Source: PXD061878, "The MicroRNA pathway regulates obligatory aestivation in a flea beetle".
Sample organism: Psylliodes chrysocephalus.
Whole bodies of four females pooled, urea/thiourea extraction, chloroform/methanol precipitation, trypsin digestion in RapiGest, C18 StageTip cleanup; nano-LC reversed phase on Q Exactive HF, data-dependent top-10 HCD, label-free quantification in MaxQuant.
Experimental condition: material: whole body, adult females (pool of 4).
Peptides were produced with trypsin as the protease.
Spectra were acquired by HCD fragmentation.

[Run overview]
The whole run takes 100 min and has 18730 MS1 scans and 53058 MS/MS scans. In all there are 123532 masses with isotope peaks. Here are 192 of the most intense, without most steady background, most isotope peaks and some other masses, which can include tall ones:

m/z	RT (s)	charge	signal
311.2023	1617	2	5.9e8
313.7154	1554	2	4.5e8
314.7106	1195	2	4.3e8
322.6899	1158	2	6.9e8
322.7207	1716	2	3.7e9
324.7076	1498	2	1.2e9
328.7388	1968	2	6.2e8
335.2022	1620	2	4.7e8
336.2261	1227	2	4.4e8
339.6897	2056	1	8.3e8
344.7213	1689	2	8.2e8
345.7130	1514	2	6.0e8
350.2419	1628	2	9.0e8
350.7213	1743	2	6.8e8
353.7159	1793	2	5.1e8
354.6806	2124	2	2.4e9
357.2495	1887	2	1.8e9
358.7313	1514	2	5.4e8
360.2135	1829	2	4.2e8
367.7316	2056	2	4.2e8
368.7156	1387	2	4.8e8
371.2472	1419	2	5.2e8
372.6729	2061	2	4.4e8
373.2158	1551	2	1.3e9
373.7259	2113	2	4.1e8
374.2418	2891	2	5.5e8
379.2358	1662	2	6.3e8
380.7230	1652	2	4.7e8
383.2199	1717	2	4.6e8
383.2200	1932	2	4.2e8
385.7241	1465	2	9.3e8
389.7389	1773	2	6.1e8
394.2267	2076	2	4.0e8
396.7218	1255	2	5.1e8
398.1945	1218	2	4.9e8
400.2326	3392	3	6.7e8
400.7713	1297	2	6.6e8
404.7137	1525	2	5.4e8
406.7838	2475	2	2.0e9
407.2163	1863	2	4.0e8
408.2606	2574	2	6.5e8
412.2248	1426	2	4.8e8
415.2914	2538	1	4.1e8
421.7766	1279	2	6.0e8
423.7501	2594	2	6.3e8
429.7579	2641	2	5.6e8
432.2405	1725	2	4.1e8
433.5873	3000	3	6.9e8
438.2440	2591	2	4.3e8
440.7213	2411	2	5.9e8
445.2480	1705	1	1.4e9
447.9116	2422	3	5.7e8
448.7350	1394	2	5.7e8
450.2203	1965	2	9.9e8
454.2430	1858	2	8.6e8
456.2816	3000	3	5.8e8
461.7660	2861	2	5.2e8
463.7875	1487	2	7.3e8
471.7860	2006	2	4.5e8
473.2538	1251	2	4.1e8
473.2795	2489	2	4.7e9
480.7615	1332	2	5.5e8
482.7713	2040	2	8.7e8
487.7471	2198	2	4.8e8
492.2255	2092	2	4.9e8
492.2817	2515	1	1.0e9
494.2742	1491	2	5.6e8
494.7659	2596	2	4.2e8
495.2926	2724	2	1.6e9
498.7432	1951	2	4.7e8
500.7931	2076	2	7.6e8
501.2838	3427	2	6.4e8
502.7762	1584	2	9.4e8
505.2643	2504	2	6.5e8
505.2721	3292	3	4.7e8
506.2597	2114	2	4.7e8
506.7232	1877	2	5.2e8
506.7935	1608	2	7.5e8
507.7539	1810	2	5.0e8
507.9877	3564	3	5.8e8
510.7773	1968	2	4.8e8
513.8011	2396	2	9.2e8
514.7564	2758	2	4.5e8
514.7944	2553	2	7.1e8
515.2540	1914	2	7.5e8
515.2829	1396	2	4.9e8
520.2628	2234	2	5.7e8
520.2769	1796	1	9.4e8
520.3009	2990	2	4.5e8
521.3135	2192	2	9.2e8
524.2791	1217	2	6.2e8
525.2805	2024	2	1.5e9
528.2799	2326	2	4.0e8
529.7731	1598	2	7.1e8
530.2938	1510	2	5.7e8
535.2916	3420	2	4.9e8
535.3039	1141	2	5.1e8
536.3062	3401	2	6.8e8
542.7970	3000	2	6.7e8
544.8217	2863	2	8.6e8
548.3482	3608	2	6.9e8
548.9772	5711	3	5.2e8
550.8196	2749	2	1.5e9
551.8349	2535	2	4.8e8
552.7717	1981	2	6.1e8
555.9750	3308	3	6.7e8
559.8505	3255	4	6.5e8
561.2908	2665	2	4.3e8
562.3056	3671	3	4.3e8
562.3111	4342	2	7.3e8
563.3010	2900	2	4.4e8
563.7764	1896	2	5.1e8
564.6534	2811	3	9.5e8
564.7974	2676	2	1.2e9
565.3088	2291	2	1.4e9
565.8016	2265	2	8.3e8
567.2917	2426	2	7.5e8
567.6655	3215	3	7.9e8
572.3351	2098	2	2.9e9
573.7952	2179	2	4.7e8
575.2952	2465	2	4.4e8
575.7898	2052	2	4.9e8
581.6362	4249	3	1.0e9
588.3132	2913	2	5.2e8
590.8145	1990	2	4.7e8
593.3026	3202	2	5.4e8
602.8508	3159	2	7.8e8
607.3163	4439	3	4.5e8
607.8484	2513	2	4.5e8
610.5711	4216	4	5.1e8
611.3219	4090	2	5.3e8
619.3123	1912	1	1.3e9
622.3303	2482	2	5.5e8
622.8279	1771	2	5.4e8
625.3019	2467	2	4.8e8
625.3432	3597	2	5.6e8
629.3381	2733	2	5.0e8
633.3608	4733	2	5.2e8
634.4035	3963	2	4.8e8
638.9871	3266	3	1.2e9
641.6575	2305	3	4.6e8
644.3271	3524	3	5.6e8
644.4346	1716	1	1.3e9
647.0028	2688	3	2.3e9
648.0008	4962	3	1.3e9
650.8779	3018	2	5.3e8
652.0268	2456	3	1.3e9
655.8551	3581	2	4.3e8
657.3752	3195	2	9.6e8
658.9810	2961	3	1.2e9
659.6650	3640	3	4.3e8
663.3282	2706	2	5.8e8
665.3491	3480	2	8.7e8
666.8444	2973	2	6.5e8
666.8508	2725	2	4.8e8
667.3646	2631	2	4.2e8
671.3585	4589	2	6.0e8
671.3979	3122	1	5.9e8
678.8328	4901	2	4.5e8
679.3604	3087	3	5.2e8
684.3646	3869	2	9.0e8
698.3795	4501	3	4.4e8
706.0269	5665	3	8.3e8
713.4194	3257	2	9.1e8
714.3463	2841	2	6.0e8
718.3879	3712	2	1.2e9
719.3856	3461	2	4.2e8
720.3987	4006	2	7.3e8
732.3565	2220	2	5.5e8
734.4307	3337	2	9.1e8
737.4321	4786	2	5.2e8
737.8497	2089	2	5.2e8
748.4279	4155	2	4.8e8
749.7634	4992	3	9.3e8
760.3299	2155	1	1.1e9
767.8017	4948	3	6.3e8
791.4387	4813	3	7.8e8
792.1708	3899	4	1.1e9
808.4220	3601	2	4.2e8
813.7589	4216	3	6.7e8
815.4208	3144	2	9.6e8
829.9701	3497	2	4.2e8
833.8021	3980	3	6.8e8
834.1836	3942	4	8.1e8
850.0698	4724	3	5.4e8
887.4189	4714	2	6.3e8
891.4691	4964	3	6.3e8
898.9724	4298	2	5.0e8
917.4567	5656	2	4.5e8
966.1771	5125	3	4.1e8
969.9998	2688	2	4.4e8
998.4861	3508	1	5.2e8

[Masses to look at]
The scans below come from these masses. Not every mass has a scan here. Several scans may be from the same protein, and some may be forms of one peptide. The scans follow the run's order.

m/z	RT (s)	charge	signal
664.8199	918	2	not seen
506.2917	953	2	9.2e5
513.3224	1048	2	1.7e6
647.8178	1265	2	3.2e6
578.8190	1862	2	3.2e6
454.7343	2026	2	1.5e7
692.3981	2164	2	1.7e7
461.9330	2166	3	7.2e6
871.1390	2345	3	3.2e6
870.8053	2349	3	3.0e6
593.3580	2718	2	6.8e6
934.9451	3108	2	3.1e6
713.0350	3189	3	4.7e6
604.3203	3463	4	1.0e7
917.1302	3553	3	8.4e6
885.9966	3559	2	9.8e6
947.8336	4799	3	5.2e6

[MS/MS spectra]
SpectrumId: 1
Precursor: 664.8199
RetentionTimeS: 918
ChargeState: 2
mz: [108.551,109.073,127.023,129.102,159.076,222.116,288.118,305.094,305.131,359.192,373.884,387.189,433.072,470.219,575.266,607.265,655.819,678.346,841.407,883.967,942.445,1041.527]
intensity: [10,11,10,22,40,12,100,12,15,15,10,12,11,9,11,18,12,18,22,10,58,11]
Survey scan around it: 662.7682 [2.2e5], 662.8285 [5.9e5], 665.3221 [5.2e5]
Top hit: TGEVTYSTQTNK (very likely, 90%)
From: Moesin/ezrin/radixin homolog 1 (PSYICH_LOCUS12471, A0A9P0D1A4)
Peaks accounted for: y6 678.35; y7 841.41; y8 942.45; y9 1041.53; b2 159.08; b3 288.12; b4 387.19; y1-H2O 129.10; b5-H2O 470.22; a4 359.19; prec-H2O++ 655.82

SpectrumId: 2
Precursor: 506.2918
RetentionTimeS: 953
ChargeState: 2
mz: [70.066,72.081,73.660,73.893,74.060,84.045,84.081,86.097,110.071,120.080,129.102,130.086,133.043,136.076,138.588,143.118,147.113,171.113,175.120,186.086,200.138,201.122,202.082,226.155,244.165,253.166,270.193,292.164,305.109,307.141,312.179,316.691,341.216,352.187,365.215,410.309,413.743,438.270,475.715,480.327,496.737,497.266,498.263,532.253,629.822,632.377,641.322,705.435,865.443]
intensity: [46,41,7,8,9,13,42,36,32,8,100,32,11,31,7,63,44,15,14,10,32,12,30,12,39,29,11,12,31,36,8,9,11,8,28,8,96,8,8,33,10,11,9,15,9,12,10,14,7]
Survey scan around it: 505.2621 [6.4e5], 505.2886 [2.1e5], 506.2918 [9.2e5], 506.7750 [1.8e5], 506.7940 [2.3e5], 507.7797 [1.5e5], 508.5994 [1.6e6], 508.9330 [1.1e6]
Top hit: IRPLPQC[+57.0215]K (likely, 70%); else something else (long shot, 30%)
From: Alkylglycerone-phosphate synthase (PSYICH_LOCUS12517, A0A9P0GDG5), if the peptide is right
Peaks accounted for: y1 147.11; y2 307.14; y4 532.25; b2 270.19; b4 480.33; b6 705.44; y1-H2O 129.10; y1-NH3 130.09; b2-NH3 253.17; imm. P 70.07; imm. Q-NH3 84.05; imm. K-NH3 84.08; imm. L/I 86.10; imm. C(cam) 133.04
Apparently also in the isolation window: GGAPPPPPPPK, 2+, precursor 506.29. Ions: b3 186.09; y2 244.17; y3 341.22; y4 438.27; y6 632.38

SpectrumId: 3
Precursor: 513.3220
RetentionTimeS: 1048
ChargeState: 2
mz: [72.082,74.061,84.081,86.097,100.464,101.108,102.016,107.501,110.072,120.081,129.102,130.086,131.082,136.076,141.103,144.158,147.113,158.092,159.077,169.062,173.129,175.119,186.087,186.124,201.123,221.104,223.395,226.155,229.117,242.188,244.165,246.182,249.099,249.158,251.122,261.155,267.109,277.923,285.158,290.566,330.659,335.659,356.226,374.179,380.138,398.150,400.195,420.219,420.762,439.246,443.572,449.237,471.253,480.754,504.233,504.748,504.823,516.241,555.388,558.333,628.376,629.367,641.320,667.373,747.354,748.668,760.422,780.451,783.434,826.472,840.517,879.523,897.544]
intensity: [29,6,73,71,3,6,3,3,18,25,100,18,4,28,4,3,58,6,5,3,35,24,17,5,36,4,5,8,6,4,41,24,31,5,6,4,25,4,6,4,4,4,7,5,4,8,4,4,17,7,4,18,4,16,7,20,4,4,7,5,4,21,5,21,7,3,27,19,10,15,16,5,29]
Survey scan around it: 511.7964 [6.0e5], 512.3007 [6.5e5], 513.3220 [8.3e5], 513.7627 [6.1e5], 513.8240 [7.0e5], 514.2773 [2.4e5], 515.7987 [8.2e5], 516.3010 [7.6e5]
Top hit: KGPSTPVIVK (near certain, 99%)
From: Moesin/ezrin/radixin homolog 1 (PSYICH_LOCUS12471, A0A9P0D1A4)
Peaks accounted for: y1 147.11; y2 246.18; y5 555.39; y8 840.52; y8++ 420.76; y9 897.54; b2 186.12; b5 471.25; b7 667.37; b8 780.45; b9 879.52; y1-H2O 129.10; y1-NH3 130.09; a1 101.11; imm. V 72.08; imm. T 74.06; imm. K-NH3 84.08; imm. L/I 86.10

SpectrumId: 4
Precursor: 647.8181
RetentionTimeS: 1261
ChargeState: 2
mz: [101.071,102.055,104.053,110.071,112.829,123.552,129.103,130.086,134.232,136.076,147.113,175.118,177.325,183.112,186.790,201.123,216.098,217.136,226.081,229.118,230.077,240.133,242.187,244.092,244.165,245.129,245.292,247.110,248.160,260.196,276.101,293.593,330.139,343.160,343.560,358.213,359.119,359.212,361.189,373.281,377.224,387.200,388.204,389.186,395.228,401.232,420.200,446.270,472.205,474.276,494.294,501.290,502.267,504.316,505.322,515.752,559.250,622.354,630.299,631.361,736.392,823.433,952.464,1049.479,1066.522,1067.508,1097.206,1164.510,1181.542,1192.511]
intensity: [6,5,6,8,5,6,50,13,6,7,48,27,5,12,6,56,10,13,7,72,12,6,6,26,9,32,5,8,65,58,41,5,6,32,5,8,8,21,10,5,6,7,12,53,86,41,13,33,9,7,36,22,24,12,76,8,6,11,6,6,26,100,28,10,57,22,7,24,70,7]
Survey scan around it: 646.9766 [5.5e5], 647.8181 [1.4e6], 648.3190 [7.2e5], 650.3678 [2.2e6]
Top hit: IDNESNQVFTK (near certain, 99%)
From: Moesin/ezrin/radixin homolog 1 (PSYICH_LOCUS12471, A0A9P0D1A4)
Peaks accounted for: y1 147.11; y2 248.16; y3 395.23; y4 494.29; y5 622.35; y6 736.39; y7 823.43; y8 952.46; y9 1066.52; y10 1181.54; b2 229.12; b3 343.16; b4 472.21; y1-H2O 129.10; y1-NH3 130.09; y9-NH3 1049.48; y10-NH3 1164.51; a2 201.12; int. NE-CO 216.10; int. NE-H2O 226.08; int. DN 230.08; int. NE 244.09; int. SNQ 330.14; int. DNE 359.12; imm. Q 101.07; imm. E 102.06

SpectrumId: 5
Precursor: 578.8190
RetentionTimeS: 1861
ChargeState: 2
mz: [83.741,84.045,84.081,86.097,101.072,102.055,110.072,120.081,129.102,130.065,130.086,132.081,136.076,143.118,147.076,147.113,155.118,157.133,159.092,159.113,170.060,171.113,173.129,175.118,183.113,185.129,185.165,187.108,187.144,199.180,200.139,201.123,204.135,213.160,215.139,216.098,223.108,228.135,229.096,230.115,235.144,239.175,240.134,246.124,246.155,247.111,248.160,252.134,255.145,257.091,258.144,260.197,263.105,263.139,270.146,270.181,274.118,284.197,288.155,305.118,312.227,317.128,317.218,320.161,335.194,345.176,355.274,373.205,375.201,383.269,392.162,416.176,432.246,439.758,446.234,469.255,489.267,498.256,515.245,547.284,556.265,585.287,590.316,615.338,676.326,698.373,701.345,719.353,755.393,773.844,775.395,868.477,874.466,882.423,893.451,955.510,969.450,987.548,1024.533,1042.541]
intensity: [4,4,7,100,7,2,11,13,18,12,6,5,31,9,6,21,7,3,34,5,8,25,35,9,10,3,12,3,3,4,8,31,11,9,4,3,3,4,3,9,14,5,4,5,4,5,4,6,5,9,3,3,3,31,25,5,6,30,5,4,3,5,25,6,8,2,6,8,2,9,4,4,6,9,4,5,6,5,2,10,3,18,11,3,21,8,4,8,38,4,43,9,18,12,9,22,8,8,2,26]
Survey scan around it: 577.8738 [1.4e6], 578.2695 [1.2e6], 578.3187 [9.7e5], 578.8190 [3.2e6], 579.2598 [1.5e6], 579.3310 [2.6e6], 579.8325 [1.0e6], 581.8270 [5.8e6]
Top hit: ISSLGISYSTK isolated at M+1 (near certain, 99%)
From: Alkylglycerone-phosphate synthase (PSYICH_LOCUS12517, A0A9P0GDG5)
Peaks accounted for: y1 147.11; y2 248.16; y3 335.19; y4 498.26; y5 585.29; y6 698.37; y7 755.39; y8 868.48; y9 955.51; y10 1042.54; b2 201.12; b3 288.16; y1-H2O 129.10; y1-NH3 130.09; y9-H2O++ 469.26; y10-H2O 1024.53; b2-H2O 183.11; b3-H2O 270.15; a2 173.13; int. SLG-H2O 240.13; int. SLG 258.14; int. LGI 284.20; int. SSLG 345.18; imm. K-NH3 84.08; imm. L/I 86.10; imm. Y 136.08

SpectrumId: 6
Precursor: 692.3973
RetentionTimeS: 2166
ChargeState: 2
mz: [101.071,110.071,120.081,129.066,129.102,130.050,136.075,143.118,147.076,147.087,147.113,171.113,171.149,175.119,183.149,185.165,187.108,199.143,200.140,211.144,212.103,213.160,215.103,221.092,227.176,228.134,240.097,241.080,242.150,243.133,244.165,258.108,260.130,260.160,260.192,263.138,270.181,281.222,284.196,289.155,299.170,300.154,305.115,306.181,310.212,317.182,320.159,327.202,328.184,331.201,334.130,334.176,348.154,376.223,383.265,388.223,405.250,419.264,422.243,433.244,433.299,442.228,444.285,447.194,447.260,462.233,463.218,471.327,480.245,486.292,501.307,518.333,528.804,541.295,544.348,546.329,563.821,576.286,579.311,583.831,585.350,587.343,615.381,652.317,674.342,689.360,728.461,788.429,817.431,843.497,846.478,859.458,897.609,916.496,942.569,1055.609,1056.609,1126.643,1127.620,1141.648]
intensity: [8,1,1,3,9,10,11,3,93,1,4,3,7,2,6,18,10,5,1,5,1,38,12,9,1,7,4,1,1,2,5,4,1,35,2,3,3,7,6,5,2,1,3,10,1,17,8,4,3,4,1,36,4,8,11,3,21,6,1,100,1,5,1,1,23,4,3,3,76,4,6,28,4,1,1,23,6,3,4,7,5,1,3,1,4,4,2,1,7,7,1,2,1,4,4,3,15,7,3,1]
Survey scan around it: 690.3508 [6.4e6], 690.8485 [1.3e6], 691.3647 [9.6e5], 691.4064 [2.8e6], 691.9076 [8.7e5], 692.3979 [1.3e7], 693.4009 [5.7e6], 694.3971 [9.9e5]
Top hit: DVLNVDLATAKPK (very likely, 90%)
From: Alkylglycerone-phosphate synthase (PSYICH_LOCUS12517, A0A9P0GDG5)
Peaks accounted for: y1 147.11; y2 244.17; y5 544.35; y6 615.38; y7 728.46; y8 843.50; y8++ 422.24; y9 942.57; y10 1056.61; y10++ 528.80; y11++ 585.35; b2 215.10; b3 328.18; b4 442.23; b5 541.30; y1-H2O 129.10; a2 187.11

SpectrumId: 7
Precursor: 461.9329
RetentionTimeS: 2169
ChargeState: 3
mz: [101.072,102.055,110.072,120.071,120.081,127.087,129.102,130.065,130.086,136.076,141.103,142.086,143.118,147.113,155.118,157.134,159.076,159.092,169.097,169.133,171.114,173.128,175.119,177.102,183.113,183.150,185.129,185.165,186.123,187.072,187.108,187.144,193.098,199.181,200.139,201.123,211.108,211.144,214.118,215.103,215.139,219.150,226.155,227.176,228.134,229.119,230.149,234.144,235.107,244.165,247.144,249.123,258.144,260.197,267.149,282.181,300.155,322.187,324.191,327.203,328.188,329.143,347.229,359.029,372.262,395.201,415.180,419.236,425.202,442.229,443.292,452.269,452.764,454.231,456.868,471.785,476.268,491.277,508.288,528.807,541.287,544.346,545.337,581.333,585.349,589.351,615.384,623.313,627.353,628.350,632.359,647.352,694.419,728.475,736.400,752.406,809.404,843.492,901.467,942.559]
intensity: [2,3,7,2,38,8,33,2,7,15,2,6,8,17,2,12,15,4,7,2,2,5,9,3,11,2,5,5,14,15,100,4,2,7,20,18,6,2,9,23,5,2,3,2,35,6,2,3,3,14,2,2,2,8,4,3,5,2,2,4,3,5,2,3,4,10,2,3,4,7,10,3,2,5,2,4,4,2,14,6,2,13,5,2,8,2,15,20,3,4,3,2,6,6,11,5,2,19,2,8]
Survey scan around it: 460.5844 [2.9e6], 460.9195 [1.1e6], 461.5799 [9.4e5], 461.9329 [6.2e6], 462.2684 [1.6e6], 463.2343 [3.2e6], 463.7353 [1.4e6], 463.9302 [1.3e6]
Same neutral mass as scan 6, in a different charge state and at about the same time. The peaks in common include scan 6's y2, y5, y6, y7, y8, y9, y10++ and y11++.
Top hit: DVLNVDLATAKPK (near certain, 99%)
From: Alkylglycerone-phosphate synthase (PSYICH_LOCUS12517, A0A9P0GDG5)
Peaks accounted for: y1 147.11; y2 244.17; y3 372.26; y4 443.29; y5 544.35; y6 615.38; y7 728.48; y8 843.49; y9 942.56; y9++ 471.79; y10++ 528.81; y11++ 585.35; b2 215.10; b3 328.19; b4 442.23; y1-H2O 129.10; y1-NH3 130.09; y2-H2O 226.16; b4-NH3 425.20; a2 187.11; int. DLA 300.16; int. VLN 327.20; int. NVD 329.14

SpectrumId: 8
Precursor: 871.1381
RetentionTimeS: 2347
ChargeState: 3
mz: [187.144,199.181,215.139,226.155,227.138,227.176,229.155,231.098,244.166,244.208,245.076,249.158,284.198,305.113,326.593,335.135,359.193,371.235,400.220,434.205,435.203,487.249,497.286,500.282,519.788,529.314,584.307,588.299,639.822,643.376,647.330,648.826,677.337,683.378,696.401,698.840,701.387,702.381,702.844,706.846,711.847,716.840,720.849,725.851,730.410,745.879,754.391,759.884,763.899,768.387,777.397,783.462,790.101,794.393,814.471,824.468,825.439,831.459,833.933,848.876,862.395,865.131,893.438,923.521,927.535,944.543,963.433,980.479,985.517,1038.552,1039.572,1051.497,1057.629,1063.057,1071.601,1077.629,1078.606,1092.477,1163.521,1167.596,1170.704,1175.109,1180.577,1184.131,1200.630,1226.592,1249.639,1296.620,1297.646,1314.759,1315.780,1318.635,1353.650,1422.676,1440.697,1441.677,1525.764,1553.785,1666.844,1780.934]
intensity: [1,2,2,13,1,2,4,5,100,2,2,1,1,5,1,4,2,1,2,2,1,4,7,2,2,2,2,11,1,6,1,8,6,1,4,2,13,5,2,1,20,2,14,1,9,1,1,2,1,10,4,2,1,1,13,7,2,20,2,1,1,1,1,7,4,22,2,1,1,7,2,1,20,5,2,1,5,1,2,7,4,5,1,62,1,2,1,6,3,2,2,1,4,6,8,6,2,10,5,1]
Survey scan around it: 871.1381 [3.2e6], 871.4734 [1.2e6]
Top hit: LETRPVQVDEEGSIIITSGVKDPK isolated at M+1 (near certain, 99%)
From: Moesin/ezrin/radixin homolog 1 (PSYICH_LOCUS12471, A0A9P0D1A4)
Peaks accounted for: y2 244.17; y3 359.19; y6 643.38; y7 730.41; y8 831.46; y9 944.54; y10 1057.63; y10++ 529.31; y11 1170.70; y13 1314.76; y22+++ 790.10; b4 500.28; b6 696.40; b7 824.47; b8 923.52; b9 1038.55; b9++ 519.79; b10 1167.60; b10++ 584.31; b11 1296.62; b11++ 648.83; b12 1353.65; b12++ 677.34; b13 1440.70; b13++ 720.85; b14 1553.79; b14++ 777.40; b15 1666.84; b15++ 833.93; b22++ 1184.13; y2-H2O 226.16; y2-NH3 227.14; b11-H2O++ 639.82; b13-H2O 1422.68; b13-H2O++ 711.85; b14-H2O++ 768.39; b15-NH3++ 825.44; b22-H2O++ 1175.11; a2 215.14; prec-NH3+++ 865.13; int. II-CO 199.18; int. II 227.18; int. ET 231.10; int. DE 245.08; int. GVKD 400.22

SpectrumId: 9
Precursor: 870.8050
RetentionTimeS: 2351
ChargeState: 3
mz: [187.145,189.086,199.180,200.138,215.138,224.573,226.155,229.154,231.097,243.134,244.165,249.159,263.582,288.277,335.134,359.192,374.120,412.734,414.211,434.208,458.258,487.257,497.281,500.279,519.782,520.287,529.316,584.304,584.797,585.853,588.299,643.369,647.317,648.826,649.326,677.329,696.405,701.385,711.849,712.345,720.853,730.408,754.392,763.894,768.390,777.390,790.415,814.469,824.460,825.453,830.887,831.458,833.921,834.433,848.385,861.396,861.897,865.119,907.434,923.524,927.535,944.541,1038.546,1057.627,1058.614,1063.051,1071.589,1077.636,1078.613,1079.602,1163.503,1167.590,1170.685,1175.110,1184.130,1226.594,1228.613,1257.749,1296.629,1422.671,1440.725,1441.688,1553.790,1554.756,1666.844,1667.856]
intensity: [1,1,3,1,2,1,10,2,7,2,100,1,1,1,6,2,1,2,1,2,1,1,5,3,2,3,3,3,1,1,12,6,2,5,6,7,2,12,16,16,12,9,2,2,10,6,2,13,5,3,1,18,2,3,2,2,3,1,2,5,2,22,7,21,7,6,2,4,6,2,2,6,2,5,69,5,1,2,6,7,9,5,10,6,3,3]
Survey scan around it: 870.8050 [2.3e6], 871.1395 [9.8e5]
Top hit: LETRPVQVDEEGSIIITSGVKDPK (near certain, 98%)
From: Moesin/ezrin/radixin homolog 1 (PSYICH_LOCUS12471, A0A9P0D1A4)
Peaks accounted for: y2 244.17; y3 359.19; y6 643.37; y7 730.41; y8 831.46; y9 944.54; y10 1057.63; y10++ 529.32; y11++ 585.85; y12 1257.75; b2 243.13; b4 500.28; b6 696.41; b7 824.46; b7++ 412.73; b8 923.52; b9 1038.55; b9++ 519.78; b10 1167.59; b10++ 584.30; b11 1296.63; b11++ 648.83; b12++ 677.33; b13++ 720.85; b14 1553.79; b14++ 777.39; b15 1666.84; b15++ 833.92; b22++ 1184.13; y2-H2O 226.16; b13-H2O 1422.67; b13-H2O++ 711.85; b13-NH3++ 712.35; b14-H2O++ 768.39; b22-H2O++ 1175.11; a2 215.14; prec-NH3+++ 865.12; int. TS 189.09; int. ET 231.10; int. DEE 374.12; b11++ M+1 649.33; b15 M+1 1667.86

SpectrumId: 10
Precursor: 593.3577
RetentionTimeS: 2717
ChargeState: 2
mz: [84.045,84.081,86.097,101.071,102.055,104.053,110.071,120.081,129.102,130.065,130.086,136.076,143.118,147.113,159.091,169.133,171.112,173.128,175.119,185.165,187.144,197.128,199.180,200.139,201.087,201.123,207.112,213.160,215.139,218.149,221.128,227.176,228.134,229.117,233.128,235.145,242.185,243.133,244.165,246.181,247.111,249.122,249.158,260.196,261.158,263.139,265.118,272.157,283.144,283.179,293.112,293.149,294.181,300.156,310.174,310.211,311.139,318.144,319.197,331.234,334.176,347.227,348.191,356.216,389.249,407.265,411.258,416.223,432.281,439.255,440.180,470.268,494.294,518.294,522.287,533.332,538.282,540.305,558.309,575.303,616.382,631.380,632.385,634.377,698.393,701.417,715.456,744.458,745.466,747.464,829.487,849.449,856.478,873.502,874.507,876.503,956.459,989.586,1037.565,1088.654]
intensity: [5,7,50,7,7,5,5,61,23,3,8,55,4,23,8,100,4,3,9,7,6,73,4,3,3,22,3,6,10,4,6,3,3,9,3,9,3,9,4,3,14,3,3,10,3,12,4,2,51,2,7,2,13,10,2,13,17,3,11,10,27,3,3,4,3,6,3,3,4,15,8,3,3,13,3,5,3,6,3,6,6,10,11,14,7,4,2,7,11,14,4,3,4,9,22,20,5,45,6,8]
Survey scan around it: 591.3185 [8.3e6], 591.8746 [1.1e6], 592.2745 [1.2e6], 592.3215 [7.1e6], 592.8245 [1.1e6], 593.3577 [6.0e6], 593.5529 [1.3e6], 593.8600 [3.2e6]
Top hit: PVLEITTITAK (near certain, 99%)
From: Moesin/ezrin/radixin homolog 1 (PSYICH_LOCUS12471, A0A9P0D1A4)
Peaks accounted for: y1 147.11; y2 218.15; y3 319.20; y4 432.28; y5 533.33; y6 634.38; y7 747.46; y8 876.50; y9 989.59; y10 1088.65; b2 197.13; b3 310.21; b4 439.26; y1-H2O 129.10; y1-NH3 130.09; y2-H2O 200.14; y2-NH3 201.12; a2 169.13; a4 411.26; int. LEI 356.22; imm. E-H2O 84.05; imm. K-NH3 84.08; imm. L/I 86.10; imm. E 102.06

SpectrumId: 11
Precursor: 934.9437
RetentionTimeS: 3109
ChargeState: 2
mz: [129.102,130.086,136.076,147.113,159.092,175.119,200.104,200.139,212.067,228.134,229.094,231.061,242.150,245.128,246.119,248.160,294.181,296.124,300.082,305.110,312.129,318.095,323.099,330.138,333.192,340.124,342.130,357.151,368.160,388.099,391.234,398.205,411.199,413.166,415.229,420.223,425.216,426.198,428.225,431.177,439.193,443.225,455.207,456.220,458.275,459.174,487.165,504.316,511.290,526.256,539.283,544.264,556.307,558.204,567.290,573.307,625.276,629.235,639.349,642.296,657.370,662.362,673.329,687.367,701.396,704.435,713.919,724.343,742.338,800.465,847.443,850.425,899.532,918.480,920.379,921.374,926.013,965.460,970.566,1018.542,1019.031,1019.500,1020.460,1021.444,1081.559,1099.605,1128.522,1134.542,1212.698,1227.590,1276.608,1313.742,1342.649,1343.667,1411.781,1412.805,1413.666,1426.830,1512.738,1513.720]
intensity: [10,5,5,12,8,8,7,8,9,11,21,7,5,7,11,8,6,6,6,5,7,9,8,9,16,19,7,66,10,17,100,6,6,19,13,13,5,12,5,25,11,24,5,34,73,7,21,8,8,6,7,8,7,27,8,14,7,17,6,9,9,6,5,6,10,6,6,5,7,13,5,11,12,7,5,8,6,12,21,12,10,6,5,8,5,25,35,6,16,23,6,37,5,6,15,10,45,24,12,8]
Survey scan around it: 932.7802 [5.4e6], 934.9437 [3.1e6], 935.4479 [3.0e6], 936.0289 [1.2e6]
Top hit: NNQVWVYDYNDPITK (near certain, 99%)
From: Moesin/ezrin/radixin homolog 1 (PSYICH_LOCUS12471, A0A9P0D1A4)
Peaks accounted for: y1 147.11; y2 248.16; y6 687.37; y7 850.43; y8 965.46; y9 1128.52; y10 1227.59; y11 1413.67; y12 1512.74; b2 229.09; b3 357.15; b4 456.22; b5 642.30; y1-H2O 129.10; y1-NH3 130.09; b2-NH3 212.07; b3-NH3 340.12; b4-NH3 439.19; b5-NH3 625.28; b6-NH3 724.34; a4 428.23; imm. Y 136.08; imm. W 159.09

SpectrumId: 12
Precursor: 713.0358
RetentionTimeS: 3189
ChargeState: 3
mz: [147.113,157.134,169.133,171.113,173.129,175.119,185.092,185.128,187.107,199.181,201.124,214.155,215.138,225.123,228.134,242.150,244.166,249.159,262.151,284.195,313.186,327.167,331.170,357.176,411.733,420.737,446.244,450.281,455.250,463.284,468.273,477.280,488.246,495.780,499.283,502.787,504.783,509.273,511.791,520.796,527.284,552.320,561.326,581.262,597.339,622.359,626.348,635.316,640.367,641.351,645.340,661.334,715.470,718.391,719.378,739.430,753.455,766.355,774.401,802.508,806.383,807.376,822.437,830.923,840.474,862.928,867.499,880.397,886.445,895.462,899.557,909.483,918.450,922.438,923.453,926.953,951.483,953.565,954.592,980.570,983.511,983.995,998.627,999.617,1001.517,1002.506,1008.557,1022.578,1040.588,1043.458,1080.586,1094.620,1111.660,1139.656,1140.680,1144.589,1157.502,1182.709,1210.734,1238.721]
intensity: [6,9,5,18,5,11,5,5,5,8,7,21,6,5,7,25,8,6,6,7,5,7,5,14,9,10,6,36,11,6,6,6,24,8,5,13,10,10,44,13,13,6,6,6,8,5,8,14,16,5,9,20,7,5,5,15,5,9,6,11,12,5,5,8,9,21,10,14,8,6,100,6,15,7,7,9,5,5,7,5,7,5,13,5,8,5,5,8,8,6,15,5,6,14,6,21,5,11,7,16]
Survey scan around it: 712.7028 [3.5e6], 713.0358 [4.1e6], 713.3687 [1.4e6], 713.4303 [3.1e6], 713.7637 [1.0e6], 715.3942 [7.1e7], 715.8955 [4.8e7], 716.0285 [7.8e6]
Top hit: KPLAESIQLNYNMFPESR (very likely, 90%)
From: Cytochrome P450 (PSYICH_LOCUS382, A0A9P0CIS1)
Peaks accounted for: y1 175.12; y2 262.15; y4 488.25; y5 635.32; y6 766.36; y7 880.40; y8 1043.46; y9 1157.50; b6 626.35; b7 739.43; b8 867.50; b9 980.57; b10 1094.62

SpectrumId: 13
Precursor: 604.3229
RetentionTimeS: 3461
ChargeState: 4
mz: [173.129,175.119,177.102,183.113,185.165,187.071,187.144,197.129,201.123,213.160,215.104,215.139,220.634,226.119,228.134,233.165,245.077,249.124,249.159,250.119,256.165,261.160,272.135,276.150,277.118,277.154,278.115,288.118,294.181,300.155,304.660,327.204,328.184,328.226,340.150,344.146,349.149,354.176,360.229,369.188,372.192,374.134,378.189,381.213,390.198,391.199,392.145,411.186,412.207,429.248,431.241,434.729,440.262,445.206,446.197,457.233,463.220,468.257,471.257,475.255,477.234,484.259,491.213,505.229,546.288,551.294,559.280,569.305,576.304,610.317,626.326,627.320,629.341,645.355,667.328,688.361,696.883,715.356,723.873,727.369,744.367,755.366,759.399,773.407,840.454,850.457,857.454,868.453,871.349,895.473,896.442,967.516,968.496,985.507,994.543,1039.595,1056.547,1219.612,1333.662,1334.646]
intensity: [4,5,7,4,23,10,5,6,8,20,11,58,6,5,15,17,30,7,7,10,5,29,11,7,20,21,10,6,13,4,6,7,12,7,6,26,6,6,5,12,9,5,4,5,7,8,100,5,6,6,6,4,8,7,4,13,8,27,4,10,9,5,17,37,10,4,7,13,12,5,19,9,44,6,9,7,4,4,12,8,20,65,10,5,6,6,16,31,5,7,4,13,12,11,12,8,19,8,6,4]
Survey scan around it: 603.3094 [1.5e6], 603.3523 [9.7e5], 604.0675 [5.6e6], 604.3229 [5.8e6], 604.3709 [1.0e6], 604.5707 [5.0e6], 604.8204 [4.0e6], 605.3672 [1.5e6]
Top hit: RDPVTGELVLNYAQIDPTHFK isolated at M+1 (very likely, 90%)
From: Moesin/ezrin/radixin homolog 1 (PSYICH_LOCUS12471, A0A9P0D1A4)
Peaks accounted for: y2 294.18; y3 431.24; y5 629.34; y6 744.37; y7 857.45; y8 985.51; y9 1056.55; y10 1219.61; y10++ 610.32; y11 1333.66; y11++ 667.33; y12++ 723.87; y13++ 773.41; b2 272.14; b3 369.19; b4 468.26; b5 569.31; b6 626.33; b7 755.37; b7++ 378.19; b8 868.45; b8++ 434.73; b9 967.52; b9++ 484.26; y2-NH3 277.15; y8-NH3 968.50; y12-NH3++ 715.36; b4-NH3++ 226.12; b5-H2O 551.29; b5-H2O++ 276.15; b6-H2O++ 304.66; b9-H2O++ 475.26; a4 440.26; a7 727.37; a8 840.45; int. TGE 288.12; int. GEL 300.16; int. VLN 327.20; int. NYA 349.15; int. LNY 391.20

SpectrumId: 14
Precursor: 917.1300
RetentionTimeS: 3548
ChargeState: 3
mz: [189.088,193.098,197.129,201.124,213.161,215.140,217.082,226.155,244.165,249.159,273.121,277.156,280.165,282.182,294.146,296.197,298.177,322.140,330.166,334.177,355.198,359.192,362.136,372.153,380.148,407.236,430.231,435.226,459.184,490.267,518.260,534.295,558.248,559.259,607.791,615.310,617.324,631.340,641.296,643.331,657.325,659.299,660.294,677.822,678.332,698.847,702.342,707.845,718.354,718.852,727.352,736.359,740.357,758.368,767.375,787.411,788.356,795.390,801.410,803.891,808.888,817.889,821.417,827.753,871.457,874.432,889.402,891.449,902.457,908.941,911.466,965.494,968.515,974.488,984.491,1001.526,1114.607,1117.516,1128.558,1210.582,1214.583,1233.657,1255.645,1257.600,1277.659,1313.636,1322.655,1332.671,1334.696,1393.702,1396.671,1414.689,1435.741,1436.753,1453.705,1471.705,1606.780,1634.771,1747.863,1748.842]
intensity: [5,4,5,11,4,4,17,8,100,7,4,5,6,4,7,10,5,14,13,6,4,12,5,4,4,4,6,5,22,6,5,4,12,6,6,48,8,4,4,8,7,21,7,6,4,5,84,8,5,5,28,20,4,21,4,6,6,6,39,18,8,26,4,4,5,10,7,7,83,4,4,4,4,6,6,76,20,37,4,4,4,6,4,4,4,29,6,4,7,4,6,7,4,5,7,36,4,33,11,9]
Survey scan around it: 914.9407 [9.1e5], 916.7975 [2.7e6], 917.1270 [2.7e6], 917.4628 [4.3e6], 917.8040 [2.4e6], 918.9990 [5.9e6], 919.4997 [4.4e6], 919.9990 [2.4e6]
Top hit: SEIYTTGHIDPVTGYIVTVSGQADPK isolated at M+1 (near certain, 99%)
From: Moesin/ezrin/radixin homolog 1 (PSYICH_LOCUS12471, A0A9P0D1A4)
Peaks accounted for: y2 244.17; y3 359.19; y4 430.23; y6 615.31; y7 702.34; y8 801.41; y9 902.46; y10 1001.53; y11 1114.61; y13 1334.70; y14 1435.74; b2 217.08; b3 330.17; b8 889.40; b10 1117.52; b10++ 559.26; b11++ 607.79; b12 1313.64; b12++ 657.33; b13 1414.69; b13++ 707.85; b14 1471.71; b14++ 736.36; b15 1634.77; b15++ 817.89; b16 1747.86; b16++ 874.43; b18++ 974.49; y2-H2O 226.16; y25-NH3++ 1322.66; b13-H2O 1396.67; b13-H2O++ 698.85; b14-H2O 1453.71; b14-H2O++ 727.35; b15-H2O++ 808.89; a2 189.09; a15 1606.78; int. PV 197.13; int. VT 201.12; int. IV 213.16; int. IY-CO 249.16; int. SGQ 273.12; int. IY 277.16; int. PVT-H2O 280.17; int. PVT 298.18; int. TGY 322.14; int. GYI 334.18; int. PVTG 355.20; int. GQAD 372.15; int. TGYI 435.23; int. PVTGY 518.26; y14 M+1 1436.75

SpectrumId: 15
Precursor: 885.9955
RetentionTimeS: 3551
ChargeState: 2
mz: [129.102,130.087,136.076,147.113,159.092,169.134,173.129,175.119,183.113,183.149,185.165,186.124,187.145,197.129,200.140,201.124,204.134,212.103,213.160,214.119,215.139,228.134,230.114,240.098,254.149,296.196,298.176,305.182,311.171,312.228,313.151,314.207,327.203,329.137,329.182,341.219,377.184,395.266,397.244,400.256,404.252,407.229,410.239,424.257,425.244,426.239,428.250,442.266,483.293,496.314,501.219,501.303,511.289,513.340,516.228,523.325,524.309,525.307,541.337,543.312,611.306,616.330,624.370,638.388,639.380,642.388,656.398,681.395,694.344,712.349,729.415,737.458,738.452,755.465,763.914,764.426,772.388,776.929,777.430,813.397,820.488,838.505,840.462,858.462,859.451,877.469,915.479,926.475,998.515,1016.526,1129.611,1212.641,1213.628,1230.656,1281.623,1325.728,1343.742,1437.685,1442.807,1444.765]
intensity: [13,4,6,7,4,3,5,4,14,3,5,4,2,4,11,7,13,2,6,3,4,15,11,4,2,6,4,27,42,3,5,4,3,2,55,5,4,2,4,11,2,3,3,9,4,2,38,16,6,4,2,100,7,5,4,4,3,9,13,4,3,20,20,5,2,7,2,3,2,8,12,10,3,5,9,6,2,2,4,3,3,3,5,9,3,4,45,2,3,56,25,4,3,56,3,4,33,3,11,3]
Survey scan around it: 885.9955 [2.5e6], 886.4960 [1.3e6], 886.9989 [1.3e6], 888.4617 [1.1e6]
Top hit: VTQVLTLTGEIDPVTGK (near certain, 99%)
From: Moesin/ezrin/radixin homolog 1 (PSYICH_LOCUS12471, A0A9P0D1A4)
Peaks accounted for: y1 147.11; y2 204.13; y3 305.18; y4 404.25; y5 501.30; y6 616.33; y7 729.42; y8 858.46; y9 915.48; y10 1016.53; y11 1129.61; y12 1230.66; y13 1343.74; y14 1442.81; b2 201.12; b3 329.18; b4 428.25; b5 541.34; b6 642.39; b7 755.47; y1-H2O 129.10; y1-NH3 130.09; y2-H2O 186.12; y5-H2O 483.29; y10-H2O 998.52; y12-H2O 1212.64; y12-NH3 1213.63; y13-H2O 1325.73; y15-H2O++ 776.93; y15-NH3++ 777.43; b2-H2O 183.11; b3-H2O 311.17; b4-H2O 410.24; b5-H2O 523.33; b5-NH3 524.31; b6-H2O 624.37; b7-H2O 737.46; b8-H2O 838.51; a2 173.13; a4 400.26; a5 513.34; int. PV-CO 169.13; int. VL-CO 185.17; int. LT-CO 187.15; int. PV 197.13; int. QV-CO 200.14; int. TQ-H2O 212.10; int. VL 213.16; int. LT 215.14; int. QV 228.13; int. TQ 230.11; int. VLT-H2O 296.20; int. PVT 298.18; int. VLT 314.21; int. QVL 341.22; int. TQVL 442.27

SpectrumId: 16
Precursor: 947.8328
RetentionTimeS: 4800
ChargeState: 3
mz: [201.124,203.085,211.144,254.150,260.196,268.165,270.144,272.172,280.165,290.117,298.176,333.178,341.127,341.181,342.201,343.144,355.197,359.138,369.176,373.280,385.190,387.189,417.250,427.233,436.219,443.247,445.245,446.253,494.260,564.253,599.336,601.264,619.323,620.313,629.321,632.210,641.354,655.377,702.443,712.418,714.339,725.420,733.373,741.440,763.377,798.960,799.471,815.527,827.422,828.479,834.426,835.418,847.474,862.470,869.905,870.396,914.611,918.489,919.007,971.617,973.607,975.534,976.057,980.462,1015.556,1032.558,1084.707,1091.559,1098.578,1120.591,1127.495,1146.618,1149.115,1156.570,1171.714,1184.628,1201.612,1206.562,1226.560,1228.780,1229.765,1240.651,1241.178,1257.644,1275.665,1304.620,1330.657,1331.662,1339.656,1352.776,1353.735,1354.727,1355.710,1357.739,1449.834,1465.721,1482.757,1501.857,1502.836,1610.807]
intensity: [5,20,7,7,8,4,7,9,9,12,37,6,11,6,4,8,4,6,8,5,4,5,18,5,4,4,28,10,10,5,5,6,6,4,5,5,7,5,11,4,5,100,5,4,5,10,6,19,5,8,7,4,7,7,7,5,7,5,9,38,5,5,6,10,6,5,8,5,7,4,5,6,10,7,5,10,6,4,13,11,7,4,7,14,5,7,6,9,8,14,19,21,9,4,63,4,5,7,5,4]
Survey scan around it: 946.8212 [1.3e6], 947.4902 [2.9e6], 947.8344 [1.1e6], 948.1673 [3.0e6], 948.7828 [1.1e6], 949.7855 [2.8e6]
Top hit: LSC[+57.0215]GPDFNHVVLGSEGSLGVITEVILK isolated at M+1 (very likely, 90%)
From: Alkylglycerone-phosphate synthase (PSYICH_LOCUS12517, A0A9P0GDG5)
Peaks accounted for: y2 260.20; y3 373.28; y6 702.44; y7 815.53; y9 971.62; y10 1084.71; y11 1171.71; y15 1501.86; y24++ 1240.65; b2 201.12; b10 1127.50; b10++ 564.25; b11 1226.56; b12 1339.66; y16-H2O++ 798.96; y16-NH3++ 799.47; y26-NH3++ 1355.71; b3-H2O 343.14; b17-H2O++ 869.91; b17-NH3++ 870.40

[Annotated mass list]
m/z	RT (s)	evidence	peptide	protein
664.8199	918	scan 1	TGEVTYSTQTNK	Moesin/ezrin/radixin homolog 1 (A0A9P0D1A4)
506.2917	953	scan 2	IRPLPQC[+57.0215]K (uncertain)	Alkylglycerone-phosphate synthase (A0A9P0GDG5), if the peptide is right
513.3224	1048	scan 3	KGPSTPVIVK	Moesin/ezrin/radixin homolog 1 (A0A9P0D1A4)
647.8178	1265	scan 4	IDNESNQVFTK	Moesin/ezrin/radixin homolog 1 (A0A9P0D1A4)
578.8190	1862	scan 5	ISSLGISYSTK isolated at M+1	Alkylglycerone-phosphate synthase (A0A9P0GDG5)
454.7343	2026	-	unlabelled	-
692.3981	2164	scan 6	DVLNVDLATAKPK	Alkylglycerone-phosphate synthase (A0A9P0GDG5)
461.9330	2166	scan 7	DVLNVDLATAKPK	Alkylglycerone-phosphate synthase (A0A9P0GDG5)
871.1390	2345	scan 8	LETRPVQVDEEGSIIITSGVKDPK isolated at M+1	Moesin/ezrin/radixin homolog 1 (A0A9P0D1A4)
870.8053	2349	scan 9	LETRPVQVDEEGSIIITSGVKDPK	Moesin/ezrin/radixin homolog 1 (A0A9P0D1A4)
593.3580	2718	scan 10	PVLEITTITAK	Moesin/ezrin/radixin homolog 1 (A0A9P0D1A4)
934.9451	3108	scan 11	NNQVWVYDYNDPITK	Moesin/ezrin/radixin homolog 1 (A0A9P0D1A4)
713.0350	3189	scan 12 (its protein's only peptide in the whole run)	KPLAESIQLNYNMFPESR	Cytochrome P450 (A0A9P0CIS1) (rests on one peptide)
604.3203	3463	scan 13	RDPVTGELVLNYAQIDPTHFK isolated at M+1	Moesin/ezrin/radixin homolog 1 (A0A9P0D1A4)
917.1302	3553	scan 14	SEIYTTGHIDPVTGYIVTVSGQADPK isolated at M+1	Moesin/ezrin/radixin homolog 1 (A0A9P0D1A4)
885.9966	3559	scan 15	VTQVLTLTGEIDPVTGK	Moesin/ezrin/radixin homolog 1 (A0A9P0D1A4)
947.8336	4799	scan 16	LSC[+57.0215]GPDFNHVVLGSEGSLGVITEVILK isolated at M+1	Alkylglycerone-phosphate synthase (A0A9P0GDG5)

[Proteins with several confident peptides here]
- Scans 1, 3, 4, 8, 9, 10, 11, 13, 14 and 15: 9 peptides of Moesin/ezrin/radixin homolog 1 (PSYICH_LOCUS12471, A0A9P0D1A4). These scans cover residues 1837-1847, 1900-1923, 2070-2110, 2127-2137, 2247-2263, 2285-2305, 2353-2362 and 2389-2400 of its 2639 residues.
- Scans 5, 6, 7 and 16: 3 peptides of Alkylglycerone-phosphate synthase (PSYICH_LOCUS12517, A0A9P0GDG5). These scans cover residues 71-83, 107-117 and 293-319 of its 600 residues. Scan 2 may belong here too.